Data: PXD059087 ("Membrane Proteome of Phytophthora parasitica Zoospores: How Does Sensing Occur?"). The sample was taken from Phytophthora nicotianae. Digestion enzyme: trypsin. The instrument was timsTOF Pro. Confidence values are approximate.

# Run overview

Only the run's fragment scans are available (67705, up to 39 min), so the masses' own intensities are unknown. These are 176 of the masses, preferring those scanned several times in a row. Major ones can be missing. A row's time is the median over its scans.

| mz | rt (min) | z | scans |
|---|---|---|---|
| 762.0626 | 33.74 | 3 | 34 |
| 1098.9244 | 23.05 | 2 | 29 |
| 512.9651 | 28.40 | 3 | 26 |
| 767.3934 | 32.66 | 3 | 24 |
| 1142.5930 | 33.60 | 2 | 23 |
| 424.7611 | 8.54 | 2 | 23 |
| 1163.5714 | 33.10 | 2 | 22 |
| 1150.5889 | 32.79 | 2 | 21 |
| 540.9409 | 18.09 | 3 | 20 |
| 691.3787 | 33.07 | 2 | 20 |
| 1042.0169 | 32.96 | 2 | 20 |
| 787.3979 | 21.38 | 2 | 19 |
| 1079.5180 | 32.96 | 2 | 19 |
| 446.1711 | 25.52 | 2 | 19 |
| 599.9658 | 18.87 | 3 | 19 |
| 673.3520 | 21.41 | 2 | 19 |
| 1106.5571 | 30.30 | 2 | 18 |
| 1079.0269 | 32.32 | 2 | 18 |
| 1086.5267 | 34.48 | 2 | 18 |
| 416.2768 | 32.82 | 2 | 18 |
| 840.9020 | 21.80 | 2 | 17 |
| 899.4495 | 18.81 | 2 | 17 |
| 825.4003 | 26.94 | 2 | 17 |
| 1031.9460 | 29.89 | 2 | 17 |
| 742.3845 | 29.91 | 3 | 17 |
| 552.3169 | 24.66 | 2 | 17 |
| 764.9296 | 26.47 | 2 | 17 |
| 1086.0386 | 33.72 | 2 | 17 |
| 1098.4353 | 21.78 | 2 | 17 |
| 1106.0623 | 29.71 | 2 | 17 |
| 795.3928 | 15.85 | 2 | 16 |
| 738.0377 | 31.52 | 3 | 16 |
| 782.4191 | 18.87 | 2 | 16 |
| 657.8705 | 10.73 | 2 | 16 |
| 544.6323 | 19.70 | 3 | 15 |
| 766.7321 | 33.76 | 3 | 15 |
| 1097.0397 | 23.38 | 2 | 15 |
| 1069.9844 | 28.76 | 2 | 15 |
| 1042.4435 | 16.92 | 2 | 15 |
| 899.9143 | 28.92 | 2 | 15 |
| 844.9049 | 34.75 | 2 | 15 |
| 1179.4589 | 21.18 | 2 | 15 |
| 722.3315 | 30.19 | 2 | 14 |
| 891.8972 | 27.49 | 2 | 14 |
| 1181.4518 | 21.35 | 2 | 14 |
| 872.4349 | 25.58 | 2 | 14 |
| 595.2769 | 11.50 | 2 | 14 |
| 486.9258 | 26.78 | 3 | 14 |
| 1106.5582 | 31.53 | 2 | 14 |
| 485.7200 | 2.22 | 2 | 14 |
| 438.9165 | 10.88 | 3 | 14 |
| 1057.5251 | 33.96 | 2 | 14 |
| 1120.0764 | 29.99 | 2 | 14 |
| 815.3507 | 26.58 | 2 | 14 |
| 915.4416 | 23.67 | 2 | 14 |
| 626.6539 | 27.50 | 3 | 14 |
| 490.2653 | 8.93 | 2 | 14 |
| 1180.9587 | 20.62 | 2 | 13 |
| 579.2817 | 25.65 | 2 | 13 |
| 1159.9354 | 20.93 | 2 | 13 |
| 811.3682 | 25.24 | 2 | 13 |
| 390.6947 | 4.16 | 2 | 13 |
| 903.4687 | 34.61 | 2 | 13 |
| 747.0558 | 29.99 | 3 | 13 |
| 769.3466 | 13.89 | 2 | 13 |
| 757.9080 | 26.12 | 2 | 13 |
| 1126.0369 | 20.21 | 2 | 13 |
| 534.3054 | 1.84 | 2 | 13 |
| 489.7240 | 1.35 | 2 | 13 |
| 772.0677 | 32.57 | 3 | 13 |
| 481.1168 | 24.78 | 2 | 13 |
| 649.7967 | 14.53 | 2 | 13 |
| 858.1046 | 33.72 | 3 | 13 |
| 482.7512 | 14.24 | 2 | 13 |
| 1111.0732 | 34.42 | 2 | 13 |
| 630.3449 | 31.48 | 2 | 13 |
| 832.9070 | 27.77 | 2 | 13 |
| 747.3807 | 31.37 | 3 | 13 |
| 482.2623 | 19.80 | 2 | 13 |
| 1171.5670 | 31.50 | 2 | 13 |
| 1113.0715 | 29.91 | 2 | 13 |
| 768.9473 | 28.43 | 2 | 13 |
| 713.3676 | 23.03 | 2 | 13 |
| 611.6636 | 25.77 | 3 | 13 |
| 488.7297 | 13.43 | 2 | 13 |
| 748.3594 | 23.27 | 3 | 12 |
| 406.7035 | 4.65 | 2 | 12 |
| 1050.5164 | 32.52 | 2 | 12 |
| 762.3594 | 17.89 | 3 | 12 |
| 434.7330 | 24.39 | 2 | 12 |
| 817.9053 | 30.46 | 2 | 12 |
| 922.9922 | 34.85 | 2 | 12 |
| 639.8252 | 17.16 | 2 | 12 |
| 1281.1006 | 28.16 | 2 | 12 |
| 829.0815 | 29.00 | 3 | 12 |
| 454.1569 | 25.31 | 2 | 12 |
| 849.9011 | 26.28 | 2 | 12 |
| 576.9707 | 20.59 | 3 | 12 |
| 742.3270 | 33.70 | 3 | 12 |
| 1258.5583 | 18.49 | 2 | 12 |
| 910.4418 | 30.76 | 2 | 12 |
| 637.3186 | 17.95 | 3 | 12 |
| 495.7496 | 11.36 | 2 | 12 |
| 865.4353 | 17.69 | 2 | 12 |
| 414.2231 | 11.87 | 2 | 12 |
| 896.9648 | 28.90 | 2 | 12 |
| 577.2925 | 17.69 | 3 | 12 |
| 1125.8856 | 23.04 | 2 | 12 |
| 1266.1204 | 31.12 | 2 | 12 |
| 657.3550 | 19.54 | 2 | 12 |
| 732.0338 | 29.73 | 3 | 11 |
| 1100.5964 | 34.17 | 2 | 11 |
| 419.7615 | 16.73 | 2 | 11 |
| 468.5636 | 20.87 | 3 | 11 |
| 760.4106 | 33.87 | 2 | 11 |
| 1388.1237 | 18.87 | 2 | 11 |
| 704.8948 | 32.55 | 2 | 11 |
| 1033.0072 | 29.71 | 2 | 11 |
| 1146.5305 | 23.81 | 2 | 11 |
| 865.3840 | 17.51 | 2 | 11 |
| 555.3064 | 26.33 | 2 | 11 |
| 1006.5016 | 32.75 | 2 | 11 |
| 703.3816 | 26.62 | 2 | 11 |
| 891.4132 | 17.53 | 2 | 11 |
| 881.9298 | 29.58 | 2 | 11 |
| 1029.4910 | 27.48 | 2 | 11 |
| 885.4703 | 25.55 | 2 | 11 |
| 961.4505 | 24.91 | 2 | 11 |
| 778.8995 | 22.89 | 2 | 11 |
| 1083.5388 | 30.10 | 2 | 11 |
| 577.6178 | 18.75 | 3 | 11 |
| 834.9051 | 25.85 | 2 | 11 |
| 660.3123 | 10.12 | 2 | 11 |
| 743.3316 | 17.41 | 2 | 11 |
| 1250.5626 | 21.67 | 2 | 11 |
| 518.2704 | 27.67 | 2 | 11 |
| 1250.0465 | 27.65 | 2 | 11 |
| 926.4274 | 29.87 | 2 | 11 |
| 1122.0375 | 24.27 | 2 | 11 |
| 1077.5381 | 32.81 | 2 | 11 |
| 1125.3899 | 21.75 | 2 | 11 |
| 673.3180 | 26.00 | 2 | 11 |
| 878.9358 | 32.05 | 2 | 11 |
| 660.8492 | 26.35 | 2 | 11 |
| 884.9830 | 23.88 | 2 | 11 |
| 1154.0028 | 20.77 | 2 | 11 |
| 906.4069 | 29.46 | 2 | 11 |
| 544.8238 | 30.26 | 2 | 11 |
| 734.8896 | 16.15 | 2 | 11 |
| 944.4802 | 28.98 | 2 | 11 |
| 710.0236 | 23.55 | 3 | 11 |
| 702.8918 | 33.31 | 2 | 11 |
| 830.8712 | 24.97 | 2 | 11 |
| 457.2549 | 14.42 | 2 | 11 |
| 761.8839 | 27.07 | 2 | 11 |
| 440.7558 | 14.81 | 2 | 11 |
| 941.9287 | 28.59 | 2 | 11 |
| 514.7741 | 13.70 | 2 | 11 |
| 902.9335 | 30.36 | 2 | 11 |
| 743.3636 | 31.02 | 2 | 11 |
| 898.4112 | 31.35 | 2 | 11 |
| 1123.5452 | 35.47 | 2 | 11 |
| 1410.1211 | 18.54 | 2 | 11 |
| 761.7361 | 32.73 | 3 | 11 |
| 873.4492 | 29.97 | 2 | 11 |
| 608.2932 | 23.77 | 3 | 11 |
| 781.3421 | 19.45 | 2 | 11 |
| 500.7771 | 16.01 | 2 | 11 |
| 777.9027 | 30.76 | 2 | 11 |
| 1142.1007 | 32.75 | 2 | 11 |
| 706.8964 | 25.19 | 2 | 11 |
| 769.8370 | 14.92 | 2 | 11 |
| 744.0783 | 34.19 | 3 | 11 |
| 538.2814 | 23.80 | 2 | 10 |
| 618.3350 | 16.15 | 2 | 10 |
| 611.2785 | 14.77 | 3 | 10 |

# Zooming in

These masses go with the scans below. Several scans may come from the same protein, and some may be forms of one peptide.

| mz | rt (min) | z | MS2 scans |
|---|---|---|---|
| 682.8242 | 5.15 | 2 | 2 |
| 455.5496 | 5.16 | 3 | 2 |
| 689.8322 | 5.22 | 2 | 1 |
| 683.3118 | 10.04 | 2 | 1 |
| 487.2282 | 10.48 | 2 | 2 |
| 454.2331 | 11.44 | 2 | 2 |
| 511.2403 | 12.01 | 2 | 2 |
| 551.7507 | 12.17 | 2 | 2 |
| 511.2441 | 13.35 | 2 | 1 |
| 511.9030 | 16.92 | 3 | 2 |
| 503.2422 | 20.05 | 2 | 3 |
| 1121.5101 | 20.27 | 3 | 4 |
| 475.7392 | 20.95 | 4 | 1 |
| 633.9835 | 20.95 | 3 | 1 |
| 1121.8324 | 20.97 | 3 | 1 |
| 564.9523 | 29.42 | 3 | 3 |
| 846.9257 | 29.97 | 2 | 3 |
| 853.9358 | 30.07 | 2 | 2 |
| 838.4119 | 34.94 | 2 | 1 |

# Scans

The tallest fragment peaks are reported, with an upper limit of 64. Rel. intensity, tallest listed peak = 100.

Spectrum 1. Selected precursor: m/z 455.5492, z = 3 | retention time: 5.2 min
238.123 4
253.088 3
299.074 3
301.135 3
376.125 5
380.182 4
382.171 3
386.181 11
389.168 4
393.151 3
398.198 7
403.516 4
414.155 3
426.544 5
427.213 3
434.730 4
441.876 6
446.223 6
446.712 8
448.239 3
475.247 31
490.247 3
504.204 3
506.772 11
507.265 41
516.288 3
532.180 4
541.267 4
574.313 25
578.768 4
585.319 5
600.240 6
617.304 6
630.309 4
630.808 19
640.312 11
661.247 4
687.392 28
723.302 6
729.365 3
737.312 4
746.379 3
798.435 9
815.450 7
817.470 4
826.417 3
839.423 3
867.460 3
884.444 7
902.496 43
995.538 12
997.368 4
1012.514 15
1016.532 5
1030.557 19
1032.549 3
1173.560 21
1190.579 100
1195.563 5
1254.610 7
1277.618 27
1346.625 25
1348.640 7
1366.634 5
Match: SSC(cam)QSQLVHYR (almost certain, 99%)
Annotation:
y3++ 238.123
y10+++ 426.544
y3 475.247
y8-H2O++ 506.772
y8-NH3++ 507.265
b5-H2O 532.180
y4 574.313
y10-H2O++ 630.309
y10-NH3++ 630.808
y5 687.392
y6-NH3 798.435
y6 815.450
y7 902.496
y8-H2O 1012.514
y8 1030.557
y9-NH3 1173.560
y9 1190.579
y10 1277.618

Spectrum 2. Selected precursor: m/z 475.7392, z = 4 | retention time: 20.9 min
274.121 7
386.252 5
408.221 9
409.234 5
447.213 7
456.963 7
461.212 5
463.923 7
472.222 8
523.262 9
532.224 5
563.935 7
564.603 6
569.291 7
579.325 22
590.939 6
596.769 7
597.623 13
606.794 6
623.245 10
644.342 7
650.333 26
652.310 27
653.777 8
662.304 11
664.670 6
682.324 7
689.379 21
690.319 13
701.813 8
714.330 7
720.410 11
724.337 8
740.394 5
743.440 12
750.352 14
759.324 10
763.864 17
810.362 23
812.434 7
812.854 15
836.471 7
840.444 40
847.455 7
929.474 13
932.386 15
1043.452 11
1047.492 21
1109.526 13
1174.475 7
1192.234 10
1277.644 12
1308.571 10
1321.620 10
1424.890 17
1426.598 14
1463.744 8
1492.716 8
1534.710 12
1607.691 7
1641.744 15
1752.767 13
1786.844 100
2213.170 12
Match: LPRPDLFNHC(cam)GQGFNK (highly likely, 90%)
Annotation:
y3 408.221
y14+++ 563.935
b5 579.325
y6 650.333
y7 810.362
y11 1321.620
b13 1492.716
y15 1786.844

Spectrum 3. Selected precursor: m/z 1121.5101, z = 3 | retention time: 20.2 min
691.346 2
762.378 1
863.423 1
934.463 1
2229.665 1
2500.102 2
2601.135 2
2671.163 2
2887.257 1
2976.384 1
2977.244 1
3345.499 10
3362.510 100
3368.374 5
Match: DAAEPDLDKETANAAADANDQSSQATATDAGTAR (about even, 60%) / other (about even, 40%)
Annotation:
y7 691.346
y8 762.378
y9 863.423
y10 934.463
b25 2500.102
b26 2601.135
y30 2976.384
p 3362.510

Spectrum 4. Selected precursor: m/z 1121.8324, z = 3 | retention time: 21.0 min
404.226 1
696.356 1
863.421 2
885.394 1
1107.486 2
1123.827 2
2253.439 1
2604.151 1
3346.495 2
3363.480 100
Match: DAAEPDLDKETANAAADANDQSSQATATDAGTAR via the M+1 peak (less likely, 30%) / DAAEPDLDKETANAAADANDQSSQ(deam)ATATDAGTAR (less likely, 10%) / DAAEPDLDKETANAAADAN(deam)DQSSQATATDAGTAR (less likely, 10%) / DAAEPDLDKETANAAADANDQ(deam)SSQATATDAGTAR (less likely, 5%) / other (about even, 45%)
Annotation under the best match:
y4 404.226
y9 863.421
b18++ 885.394
b22++ 1107.486

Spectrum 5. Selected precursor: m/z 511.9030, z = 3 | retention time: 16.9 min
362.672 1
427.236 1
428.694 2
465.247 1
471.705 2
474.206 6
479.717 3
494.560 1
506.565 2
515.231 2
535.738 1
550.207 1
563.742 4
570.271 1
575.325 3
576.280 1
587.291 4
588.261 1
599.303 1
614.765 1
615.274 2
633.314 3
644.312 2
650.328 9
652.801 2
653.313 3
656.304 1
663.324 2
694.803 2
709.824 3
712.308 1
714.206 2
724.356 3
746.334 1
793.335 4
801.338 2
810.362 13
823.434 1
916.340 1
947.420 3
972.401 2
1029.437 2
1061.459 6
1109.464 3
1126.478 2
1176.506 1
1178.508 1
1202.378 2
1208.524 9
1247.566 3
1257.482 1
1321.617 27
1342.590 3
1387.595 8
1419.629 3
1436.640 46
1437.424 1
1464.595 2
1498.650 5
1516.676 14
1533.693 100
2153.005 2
Relative to scan 2, the neutral mass is about 366.24 Da lighter. Shared peaks include scan 2's y6, y7 and y11. Moved by the same mass: scan 2's b13 to 1126.478 (b10 here).
Match: PDLFNHC(cam)GQGFNK (almost certain, 99%)
Annotation:
b6++ 362.672
y4 465.247
y8++ 474.206
b10++ 563.742
y5-NH3 576.280
b5 587.291
y6 650.328
y11-NH3++ 652.801
y12-H2O++ 709.824
y7-NH3 793.335
y7 810.362
y8 947.420
y9 1061.459
b10-NH3 1109.464
b10 1126.478
y10 1208.524
y11 1321.617
b12 1387.595
y12-NH3 1419.629
y12 1436.640
p 1533.693

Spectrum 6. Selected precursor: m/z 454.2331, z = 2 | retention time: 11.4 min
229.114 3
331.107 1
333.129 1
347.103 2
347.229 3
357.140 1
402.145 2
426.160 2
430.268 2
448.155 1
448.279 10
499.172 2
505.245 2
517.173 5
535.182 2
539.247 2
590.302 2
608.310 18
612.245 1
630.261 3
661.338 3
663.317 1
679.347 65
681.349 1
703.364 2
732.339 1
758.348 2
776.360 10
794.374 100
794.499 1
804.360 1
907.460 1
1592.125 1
Match: LDAC(cam)TSLK (almost certain, 99%)
Annotation:
internal-DAC(cam) 347.103
y3 347.229
y4-H2O 430.268
y4 448.279
y5-H2O 590.302
y5 608.310
b6-H2O 630.261
y6-H2O 661.338
y6 679.347
y7-H2O 776.360
y7 794.374
p 907.460

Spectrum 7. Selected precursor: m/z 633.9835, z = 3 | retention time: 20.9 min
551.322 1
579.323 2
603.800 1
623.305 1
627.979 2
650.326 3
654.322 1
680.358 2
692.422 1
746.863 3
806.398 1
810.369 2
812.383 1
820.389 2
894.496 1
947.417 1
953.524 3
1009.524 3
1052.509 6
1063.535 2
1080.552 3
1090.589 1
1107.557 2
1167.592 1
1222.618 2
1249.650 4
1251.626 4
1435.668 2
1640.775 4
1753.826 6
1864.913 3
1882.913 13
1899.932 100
The same neutral mass as scan 2, in a different charge state and at about the same time. The peaks in common include scan 2's b5, y6 and y7.
Match: LPRPDLFNHC(cam)GQGFNK (almost certain, 99%)
Annotation:
b5 579.323
p-H2O+++ 627.979
y6 650.326
b11++ 654.322
b6 692.422
b13++ 746.863
y7 810.369
b14++ 820.389
y8 947.417
b8 953.524
b9 1090.589
b12 1435.668
b15 1753.826
p 1899.932

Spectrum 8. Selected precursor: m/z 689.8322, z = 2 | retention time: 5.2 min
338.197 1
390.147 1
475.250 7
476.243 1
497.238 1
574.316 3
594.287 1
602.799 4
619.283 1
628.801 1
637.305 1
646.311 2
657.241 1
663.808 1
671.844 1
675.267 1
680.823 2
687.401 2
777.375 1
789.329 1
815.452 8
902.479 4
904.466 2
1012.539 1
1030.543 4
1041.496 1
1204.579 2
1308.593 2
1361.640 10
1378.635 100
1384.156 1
Relative to scan 1, this peptide measures about 14.02 Da heavier. Shared peaks include that scan's y3, y4, y5, y6, y7 and y8. Shifted by that mass: that scan's y9 to 1204.579.
Match: SSC(pam)QSQLVHYR (highly likely, 90%)
Annotation:
internal-SC(pam)Q 390.147
y3 475.250
y4 574.316
y9-NH3++ 594.287
y9++ 602.799
y10-H2O++ 637.305
y10++ 646.311
p-H2O++ 680.823
y5 687.401
y6 815.452
y7 902.479
y8-H2O 1012.539
y8 1030.543
b9 1041.496
y9 1204.579

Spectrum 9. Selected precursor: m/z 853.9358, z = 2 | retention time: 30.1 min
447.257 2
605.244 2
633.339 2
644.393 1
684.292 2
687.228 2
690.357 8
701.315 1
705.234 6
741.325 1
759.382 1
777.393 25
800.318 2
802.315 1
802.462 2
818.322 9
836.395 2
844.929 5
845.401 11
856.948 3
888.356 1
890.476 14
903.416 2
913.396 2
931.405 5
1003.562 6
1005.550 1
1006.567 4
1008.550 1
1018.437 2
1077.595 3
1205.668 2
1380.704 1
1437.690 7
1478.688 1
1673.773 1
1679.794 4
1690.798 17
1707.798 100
Match: QQAC(pam)QAGFSAALELAK (about even, 40%) / other (about even, 60%)
Annotation:
y6 644.393
b6-NH3 684.292
y13++ 690.357
b6 701.315
y8 802.462
p-H2O++ 844.929
p-NH3++ 845.401
b8-NH3 888.356
y10 1006.567
y11 1077.595
y12 1205.668

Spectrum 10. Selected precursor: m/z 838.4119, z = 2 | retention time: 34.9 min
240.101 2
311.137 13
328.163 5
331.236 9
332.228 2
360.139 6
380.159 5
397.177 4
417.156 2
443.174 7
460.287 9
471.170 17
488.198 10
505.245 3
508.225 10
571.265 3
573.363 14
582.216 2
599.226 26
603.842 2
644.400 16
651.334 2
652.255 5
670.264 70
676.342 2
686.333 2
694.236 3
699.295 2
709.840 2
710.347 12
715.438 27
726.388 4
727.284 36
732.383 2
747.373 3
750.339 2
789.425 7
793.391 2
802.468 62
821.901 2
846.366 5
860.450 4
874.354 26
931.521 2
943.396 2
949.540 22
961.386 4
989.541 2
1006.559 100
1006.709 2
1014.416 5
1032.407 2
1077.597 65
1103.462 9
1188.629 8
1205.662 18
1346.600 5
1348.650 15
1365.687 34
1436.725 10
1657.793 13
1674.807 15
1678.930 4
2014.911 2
Match: (pyro)-QQAC(cam)QAGFSAALELAK (almost certain, 99%)
Annotation:
b2 240.101
b3 311.137
y3 331.236
internal-C(cam)QAG 417.156
a4 443.174
b4 471.170
y5 573.363
b5 599.226
y6 644.400
b6-H2O 652.255
b6 670.264
a7 699.295
y14-NH3++ 710.347
y7 715.438
b7 727.284
y8 802.468
b8 874.354
y9-H2O 931.521
y9 949.540
b9 961.386
y10-NH3 989.541
y10 1006.559
b10-H2O 1014.416
y11 1077.597
b11 1103.462
y12-NH3 1188.629
y12 1205.662
y13-NH3 1348.650
y13 1365.687
y14 1436.725

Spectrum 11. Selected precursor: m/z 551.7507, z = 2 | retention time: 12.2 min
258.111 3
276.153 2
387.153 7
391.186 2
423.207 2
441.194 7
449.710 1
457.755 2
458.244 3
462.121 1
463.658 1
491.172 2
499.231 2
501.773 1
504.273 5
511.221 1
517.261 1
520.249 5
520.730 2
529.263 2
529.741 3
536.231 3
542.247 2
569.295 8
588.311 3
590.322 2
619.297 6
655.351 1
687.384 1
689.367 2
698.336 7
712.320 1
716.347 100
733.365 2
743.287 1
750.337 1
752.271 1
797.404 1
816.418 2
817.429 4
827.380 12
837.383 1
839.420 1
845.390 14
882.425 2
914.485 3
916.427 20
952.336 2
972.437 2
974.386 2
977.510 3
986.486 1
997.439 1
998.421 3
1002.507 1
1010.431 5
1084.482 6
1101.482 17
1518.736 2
Match: DAAEPDLDKE (almost certain, 99%)
Annotation:
b3 258.111
y2 276.153
b4 387.153
y3 391.186
y7++ 423.207
y8-H2O++ 449.710
y4 504.273
internal-PDLDK 569.295
y5 619.297
y6-H2O 698.336
b7 712.320
y6 716.347
y7-H2O 827.380
y7 845.390
y8 916.427

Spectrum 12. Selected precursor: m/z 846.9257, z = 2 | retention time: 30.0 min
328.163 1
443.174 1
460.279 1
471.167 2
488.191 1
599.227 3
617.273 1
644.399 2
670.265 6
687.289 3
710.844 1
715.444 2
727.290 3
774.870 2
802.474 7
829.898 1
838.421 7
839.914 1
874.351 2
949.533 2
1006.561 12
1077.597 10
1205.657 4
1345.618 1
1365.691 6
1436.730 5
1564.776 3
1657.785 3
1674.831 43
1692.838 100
Relative to scan 10, this peptide measures about 17.03 Da heavier. The peaks in common include that scan's y7, y8, y9, y10, y11, y12, y13 and y14. Shifted by that mass: scan 10's b3 to 328.163, b4 to 488.191, b6 to 687.289.
Match: QQAC(cam)QAGFSAALELAK (almost certain, 99%)
Annotation:
b3 328.163
y4 460.279
b4-NH3 471.167
b4 488.191
b5-NH3 599.227
y6 644.399
b6-NH3 670.265
b6 687.289
y7 715.444
b7-NH3 727.290
y8 802.474
p-NH3++ 838.421
b8-NH3 874.351
y9 949.533
y10 1006.561
y11 1077.597
y12 1205.657
y13 1365.691
y14 1436.730
y15 1564.776
p 1692.838

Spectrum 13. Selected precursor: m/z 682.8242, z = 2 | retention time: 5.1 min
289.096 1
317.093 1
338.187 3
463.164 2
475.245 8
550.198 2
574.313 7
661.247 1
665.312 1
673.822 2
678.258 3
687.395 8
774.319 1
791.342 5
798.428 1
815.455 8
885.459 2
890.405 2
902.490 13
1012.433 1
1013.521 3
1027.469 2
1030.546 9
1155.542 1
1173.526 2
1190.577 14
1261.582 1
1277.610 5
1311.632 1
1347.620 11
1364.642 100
The same neutral mass as scan 1, in a different charge state and at about the same time. Recurring here: that scan's y3, y4, y5, y6, y7, y8, y9 and y10.
Match: SSC(cam)QSQLVHYR (almost certain, 99%)
Annotation:
internal-C(cam)Q 289.096
b3-H2O 317.093
y2 338.187
b4 463.164
y3 475.245
b5 550.198
y4 574.313
p-H2O++ 673.822
b6 678.258
y5 687.395
b7-NH3 774.319
b7 791.342
y6-NH3 798.428
y6 815.455
y7-NH3 885.459
b8 890.405
y7 902.490
y8-NH3 1013.521
b9 1027.469
y8 1030.546
b10-NH3 1173.526
y9 1190.577
y10 1277.610
p 1364.642

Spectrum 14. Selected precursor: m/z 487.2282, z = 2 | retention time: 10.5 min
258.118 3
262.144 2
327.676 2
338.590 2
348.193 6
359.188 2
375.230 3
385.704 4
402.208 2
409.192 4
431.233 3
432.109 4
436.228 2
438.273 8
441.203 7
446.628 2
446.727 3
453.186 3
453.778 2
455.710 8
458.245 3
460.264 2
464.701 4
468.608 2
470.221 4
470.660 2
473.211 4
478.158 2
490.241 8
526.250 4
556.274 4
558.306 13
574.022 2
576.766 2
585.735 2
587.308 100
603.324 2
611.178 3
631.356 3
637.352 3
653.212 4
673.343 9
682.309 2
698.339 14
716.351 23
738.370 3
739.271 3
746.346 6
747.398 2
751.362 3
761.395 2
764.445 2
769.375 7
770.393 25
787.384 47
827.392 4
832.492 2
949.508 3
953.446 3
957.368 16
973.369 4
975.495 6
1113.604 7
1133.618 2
Against scan 11, the neutral mass is about 129.05 Da lighter. Shifted by that mass: that scan's y3 to 262.144 (y2 here), y4 to 375.230 (y3 here), y5 to 490.241 (y4 here), y6 to 587.308 (y5 here), y7 to 716.351 (y6 here).
Match: DAAEPDLDK (almost certain, 99%)
Annotation:
y2 262.144
y3 375.230
internal-PDLD 441.203
y4 490.241
y5 587.308
y6-H2O 698.339
y6 716.351
y7-H2O 769.375
y7 787.384

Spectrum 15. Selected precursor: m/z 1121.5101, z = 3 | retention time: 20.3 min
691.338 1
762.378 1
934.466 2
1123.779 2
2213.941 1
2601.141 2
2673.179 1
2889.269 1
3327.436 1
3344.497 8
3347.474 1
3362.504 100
Match: DAAEPDLDKETANAAADANDQSSQATATDAGTAR (about even, 60%) / other (about even, 40%)
Annotation:
y7 691.338
y8 762.378
y10 934.466
b22 2213.941
b26 2601.141
p 3362.504

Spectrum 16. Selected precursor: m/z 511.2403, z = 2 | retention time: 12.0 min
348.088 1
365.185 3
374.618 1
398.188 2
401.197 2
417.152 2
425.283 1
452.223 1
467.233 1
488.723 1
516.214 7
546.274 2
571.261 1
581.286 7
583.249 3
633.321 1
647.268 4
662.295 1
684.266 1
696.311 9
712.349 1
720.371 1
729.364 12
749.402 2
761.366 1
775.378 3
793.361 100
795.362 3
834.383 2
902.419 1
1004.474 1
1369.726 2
Match: EVPDMGVM(ox)K (about even, 45%) / EVPDM(ox)GVMK (about even, 45%) / other (less likely, 10%)
Annotation under the best match:
y5 581.286
y6 696.311
y7-CH4SO 729.364
y7 793.361

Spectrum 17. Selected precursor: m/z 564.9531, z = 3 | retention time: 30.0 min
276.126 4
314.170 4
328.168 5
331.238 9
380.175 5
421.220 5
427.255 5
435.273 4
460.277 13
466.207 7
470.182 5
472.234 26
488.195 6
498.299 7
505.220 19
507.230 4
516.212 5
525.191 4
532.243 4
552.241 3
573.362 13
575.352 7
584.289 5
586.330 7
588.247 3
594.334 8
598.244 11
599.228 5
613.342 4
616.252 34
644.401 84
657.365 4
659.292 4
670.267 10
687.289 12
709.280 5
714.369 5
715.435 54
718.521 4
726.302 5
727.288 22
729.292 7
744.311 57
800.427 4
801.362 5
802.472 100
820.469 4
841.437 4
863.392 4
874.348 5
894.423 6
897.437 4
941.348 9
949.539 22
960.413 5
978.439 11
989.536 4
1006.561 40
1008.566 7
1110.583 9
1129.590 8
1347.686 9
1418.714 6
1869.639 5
The same neutral mass as scan 12, at another charge and at about the same time. The peaks in common include that scan's b4, b6, y4, y6, y7, y8, y9 and y10.
Match: QQAC(cam)QAGFSAALELAK (almost certain, 99%)
Annotation:
internal-ALE 314.170
b3 328.168
y3 331.238
internal-ALEL 427.255
y4 460.277
b4-H2O 470.182
b4 488.195
y5 573.362
y12-H2O++ 594.334
b5-H2O 598.244
b5-NH3 599.228
b5 616.252
y6 644.401
a6 659.292
b6-NH3 670.267
b6 687.289
y7 715.435
b7-H2O 726.302
b7-NH3 727.288
b7 744.311
y8 802.472
b8-NH3 874.348
y9 949.539
b9-H2O 960.413
y10-NH3 989.536
y10 1006.561
y13-H2O 1347.686
y14-H2O 1418.714

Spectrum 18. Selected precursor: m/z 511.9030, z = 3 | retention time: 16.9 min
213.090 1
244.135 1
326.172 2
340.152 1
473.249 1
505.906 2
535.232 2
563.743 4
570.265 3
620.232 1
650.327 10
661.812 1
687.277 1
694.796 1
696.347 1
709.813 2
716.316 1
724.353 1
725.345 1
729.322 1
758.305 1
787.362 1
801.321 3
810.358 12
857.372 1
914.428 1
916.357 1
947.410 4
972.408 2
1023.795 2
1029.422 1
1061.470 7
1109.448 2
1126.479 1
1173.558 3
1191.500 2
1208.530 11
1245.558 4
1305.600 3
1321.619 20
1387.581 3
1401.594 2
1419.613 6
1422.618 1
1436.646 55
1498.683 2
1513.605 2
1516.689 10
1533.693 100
The same precursor as scan 5 and at about the same time. Shared peaks include that scan's b12, y6, y7, y8, y9, y10, y11 and y12.
Match: PDLFNHC(cam)GQGFNK (almost certain, 99%)
Annotation:
b2 213.090
b3 326.172
p-H2O+++ 505.906
b9++ 535.232
b10++ 563.743
b5-NH3 570.265
y6 650.327
a6 696.347
y12-H2O++ 709.813
b6 724.353
y7 810.358
y8 947.410
y9 1061.470
b10-NH3 1109.448
b10 1126.479
y10-NH3 1191.500
y10 1208.530
y11 1321.619
b12 1387.581
y12-NH3 1419.613
y12 1436.646
p 1533.693

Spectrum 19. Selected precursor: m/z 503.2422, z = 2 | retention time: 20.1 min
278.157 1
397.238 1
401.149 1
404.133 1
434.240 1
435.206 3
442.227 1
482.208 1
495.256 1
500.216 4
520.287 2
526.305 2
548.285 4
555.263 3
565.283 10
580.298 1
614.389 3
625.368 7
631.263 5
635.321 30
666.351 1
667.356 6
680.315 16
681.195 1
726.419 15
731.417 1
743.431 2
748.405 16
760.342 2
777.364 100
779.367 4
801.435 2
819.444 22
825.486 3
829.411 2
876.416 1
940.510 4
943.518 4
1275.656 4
Match: EVPDMGVMK (almost certain, 99%)
Annotation:
y2 278.157
internal-PDMG 401.149
y4 434.240
internal-PDMGV 500.216
y5 565.283
y6 680.315
y7-NH3 760.342
y7 777.364
y8 876.416
Further peaks fit a co-eluting peptide: DDGDYDVTVEHLK, charge 3, m/z 502.56; its peaks: y5 625.368, b6 681.195, y6 726.419, y7 825.486, y8 940.510

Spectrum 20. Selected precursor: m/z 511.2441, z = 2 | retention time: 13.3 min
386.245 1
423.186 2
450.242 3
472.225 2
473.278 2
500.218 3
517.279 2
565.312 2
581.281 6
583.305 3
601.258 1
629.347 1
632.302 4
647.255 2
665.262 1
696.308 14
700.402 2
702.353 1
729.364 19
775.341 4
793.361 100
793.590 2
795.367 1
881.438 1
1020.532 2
Against scan 19, this peptide measures about 16.00 Da heavier. Shifted by that mass: scan 19's y4 to 450.242, y5 to 581.281, y6 to 696.308, y7 to 793.361.
Match: EVPDMGVM(ox)K (highly likely, 90%)
Annotation:
b4-H2O 423.186
y4 450.242
internal-PDMGV 500.218
y5-CH4SO 517.279
y5 581.281
internal-PDMGVM(ox) 647.255
y6 696.308
y7-CH4SO 729.364
y7-H2O 775.341
y7 793.361

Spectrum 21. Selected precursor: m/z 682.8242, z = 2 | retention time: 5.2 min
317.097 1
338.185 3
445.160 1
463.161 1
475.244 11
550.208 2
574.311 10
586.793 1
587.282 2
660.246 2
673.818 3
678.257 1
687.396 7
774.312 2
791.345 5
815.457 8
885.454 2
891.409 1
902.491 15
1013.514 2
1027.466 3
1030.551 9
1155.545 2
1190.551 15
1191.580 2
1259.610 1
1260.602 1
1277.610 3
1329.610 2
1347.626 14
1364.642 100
Same precursor as scan 13 and at about the same time. The peaks in common include scan 13's y2, y3, y4, y5, y6, y7, y8 and y10.
Match: SSC(cam)QSQLVHYR (almost certain, 99%)
Annotation:
b3-H2O 317.097
y2 338.185
b4-H2O 445.160
b4 463.161
y3 475.244
y4 574.311
y9-H2O++ 586.793
y9-NH3++ 587.282
b6-H2O 660.246
p-H2O++ 673.818
b6 678.257
y5 687.396
b7-NH3 774.312
b7 791.345
y6 815.457
y7-NH3 885.454
y7 902.491
y8-NH3 1013.514
b9 1027.466
y8 1030.551
b10 1190.551
y10-H2O 1259.610
y10-NH3 1260.602
y10 1277.610
p 1364.642

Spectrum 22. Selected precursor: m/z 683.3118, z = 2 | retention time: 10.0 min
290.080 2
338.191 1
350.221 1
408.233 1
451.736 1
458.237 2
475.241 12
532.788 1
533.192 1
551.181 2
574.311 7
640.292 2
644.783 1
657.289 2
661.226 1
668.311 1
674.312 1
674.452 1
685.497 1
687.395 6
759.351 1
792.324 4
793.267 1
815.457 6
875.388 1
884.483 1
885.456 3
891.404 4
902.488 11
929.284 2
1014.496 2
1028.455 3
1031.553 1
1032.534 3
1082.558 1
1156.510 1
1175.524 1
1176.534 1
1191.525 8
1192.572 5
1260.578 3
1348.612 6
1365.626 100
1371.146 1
Relative to scan 13, the neutral mass is about 0.98 Da heavier. Shared peaks include scan 13's y3, y4, y5, y6 and y7. Shifted by that mass: scan 13's b5 to 551.181, b7 to 792.324, b9 to 1028.455.
Match: SSC(cam)Q(deam)SQLVHYR (almost certain, 98%)
Annotation:
internal-LVH 350.221
y6++ 408.233
y3 475.241
b5 551.181
y4 574.311
b6-H2O 661.226
p-H2O++ 674.312
y5 687.395
b7 792.324
y6 815.457
y7-H2O 884.483
y7-NH3 885.456
b8 891.404
y7 902.488
y8-NH3 1014.496
b9 1028.455
b10 1191.525
y10-H2O 1260.578
p 1365.626

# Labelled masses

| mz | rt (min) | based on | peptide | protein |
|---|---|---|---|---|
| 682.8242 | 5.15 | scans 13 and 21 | SSC(cam)QSQLVHYR | Secreted protein (W2K8J4) |
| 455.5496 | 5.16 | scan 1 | SSC(cam)QSQLVHYR | Secreted protein (W2K8J4) |
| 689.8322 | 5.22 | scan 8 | SSC(pam)QSQLVHYR | Secreted protein (W2K8J4) |
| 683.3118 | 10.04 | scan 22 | SSC(cam)Q(deam)SQLVHYR | Secreted protein (W2K8J4) |
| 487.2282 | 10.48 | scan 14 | DAAEPDLDK | Secreted protein (W2K8J4) |
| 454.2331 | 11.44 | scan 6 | LDAC(cam)TSLK | Secreted protein (W2K8J4) |
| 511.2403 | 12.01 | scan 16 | EVPDMGVM(ox)K (site uncertain) | Secreted protein (W2K8J4) |
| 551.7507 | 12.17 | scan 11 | DAAEPDLDKE | Secreted protein (W2K8J4) |
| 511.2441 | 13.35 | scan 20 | EVPDMGVM(ox)K | Secreted protein (W2K8J4) |
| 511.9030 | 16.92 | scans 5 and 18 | PDLFNHC(cam)GQGFNK | Secreted protein (W2K8J4) |
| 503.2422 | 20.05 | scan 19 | EVPDMGVMK | Secreted protein (W2K8J4) |
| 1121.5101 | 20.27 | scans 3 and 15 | DAAEPDLDKETANAAADANDQSSQATATDAGTAR (uncertain) | Secreted protein (W2K8J4), if the peptide is right |
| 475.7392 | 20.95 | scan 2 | LPRPDLFNHC(cam)GQGFNK | Secreted protein (W2K8J4) |
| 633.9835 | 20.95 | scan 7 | LPRPDLFNHC(cam)GQGFNK | Secreted protein (W2K8J4) |
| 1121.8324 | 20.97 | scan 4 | DAAEPDLDKETANAAADANDQSSQATATDAGTAR via the M+1 peak (only a guess) | Secreted protein (W2K8J4), if the peptide is right |
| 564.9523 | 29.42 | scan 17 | QQAC(cam)QAGFSAALELAK | Secreted protein (W2K8J4) |
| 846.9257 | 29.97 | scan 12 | QQAC(cam)QAGFSAALELAK | Secreted protein (W2K8J4) |
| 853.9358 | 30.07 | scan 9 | QQAC(pam)QAGFSAALELAK (only a guess) | Secreted protein (W2K8J4), if the peptide is right |
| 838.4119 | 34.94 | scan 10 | (pyro)-QQAC(cam)QAGFSAALELAK | Secreted protein (W2K8J4) |

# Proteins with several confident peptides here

- Scans 1, 2, 5, 6, 7, 8, 10, 11, 12, 13, 14, 16, 17, 18, 19, 20, 21 and 22: 8 peptides of Secreted protein (AM587_10004158, W2K8J4). These scans cover residues 25-35, 46-61, 73-81, 85-92 and 100-125 of its 197 residues. Scans 3, 4, 9 and 15 may belong here too.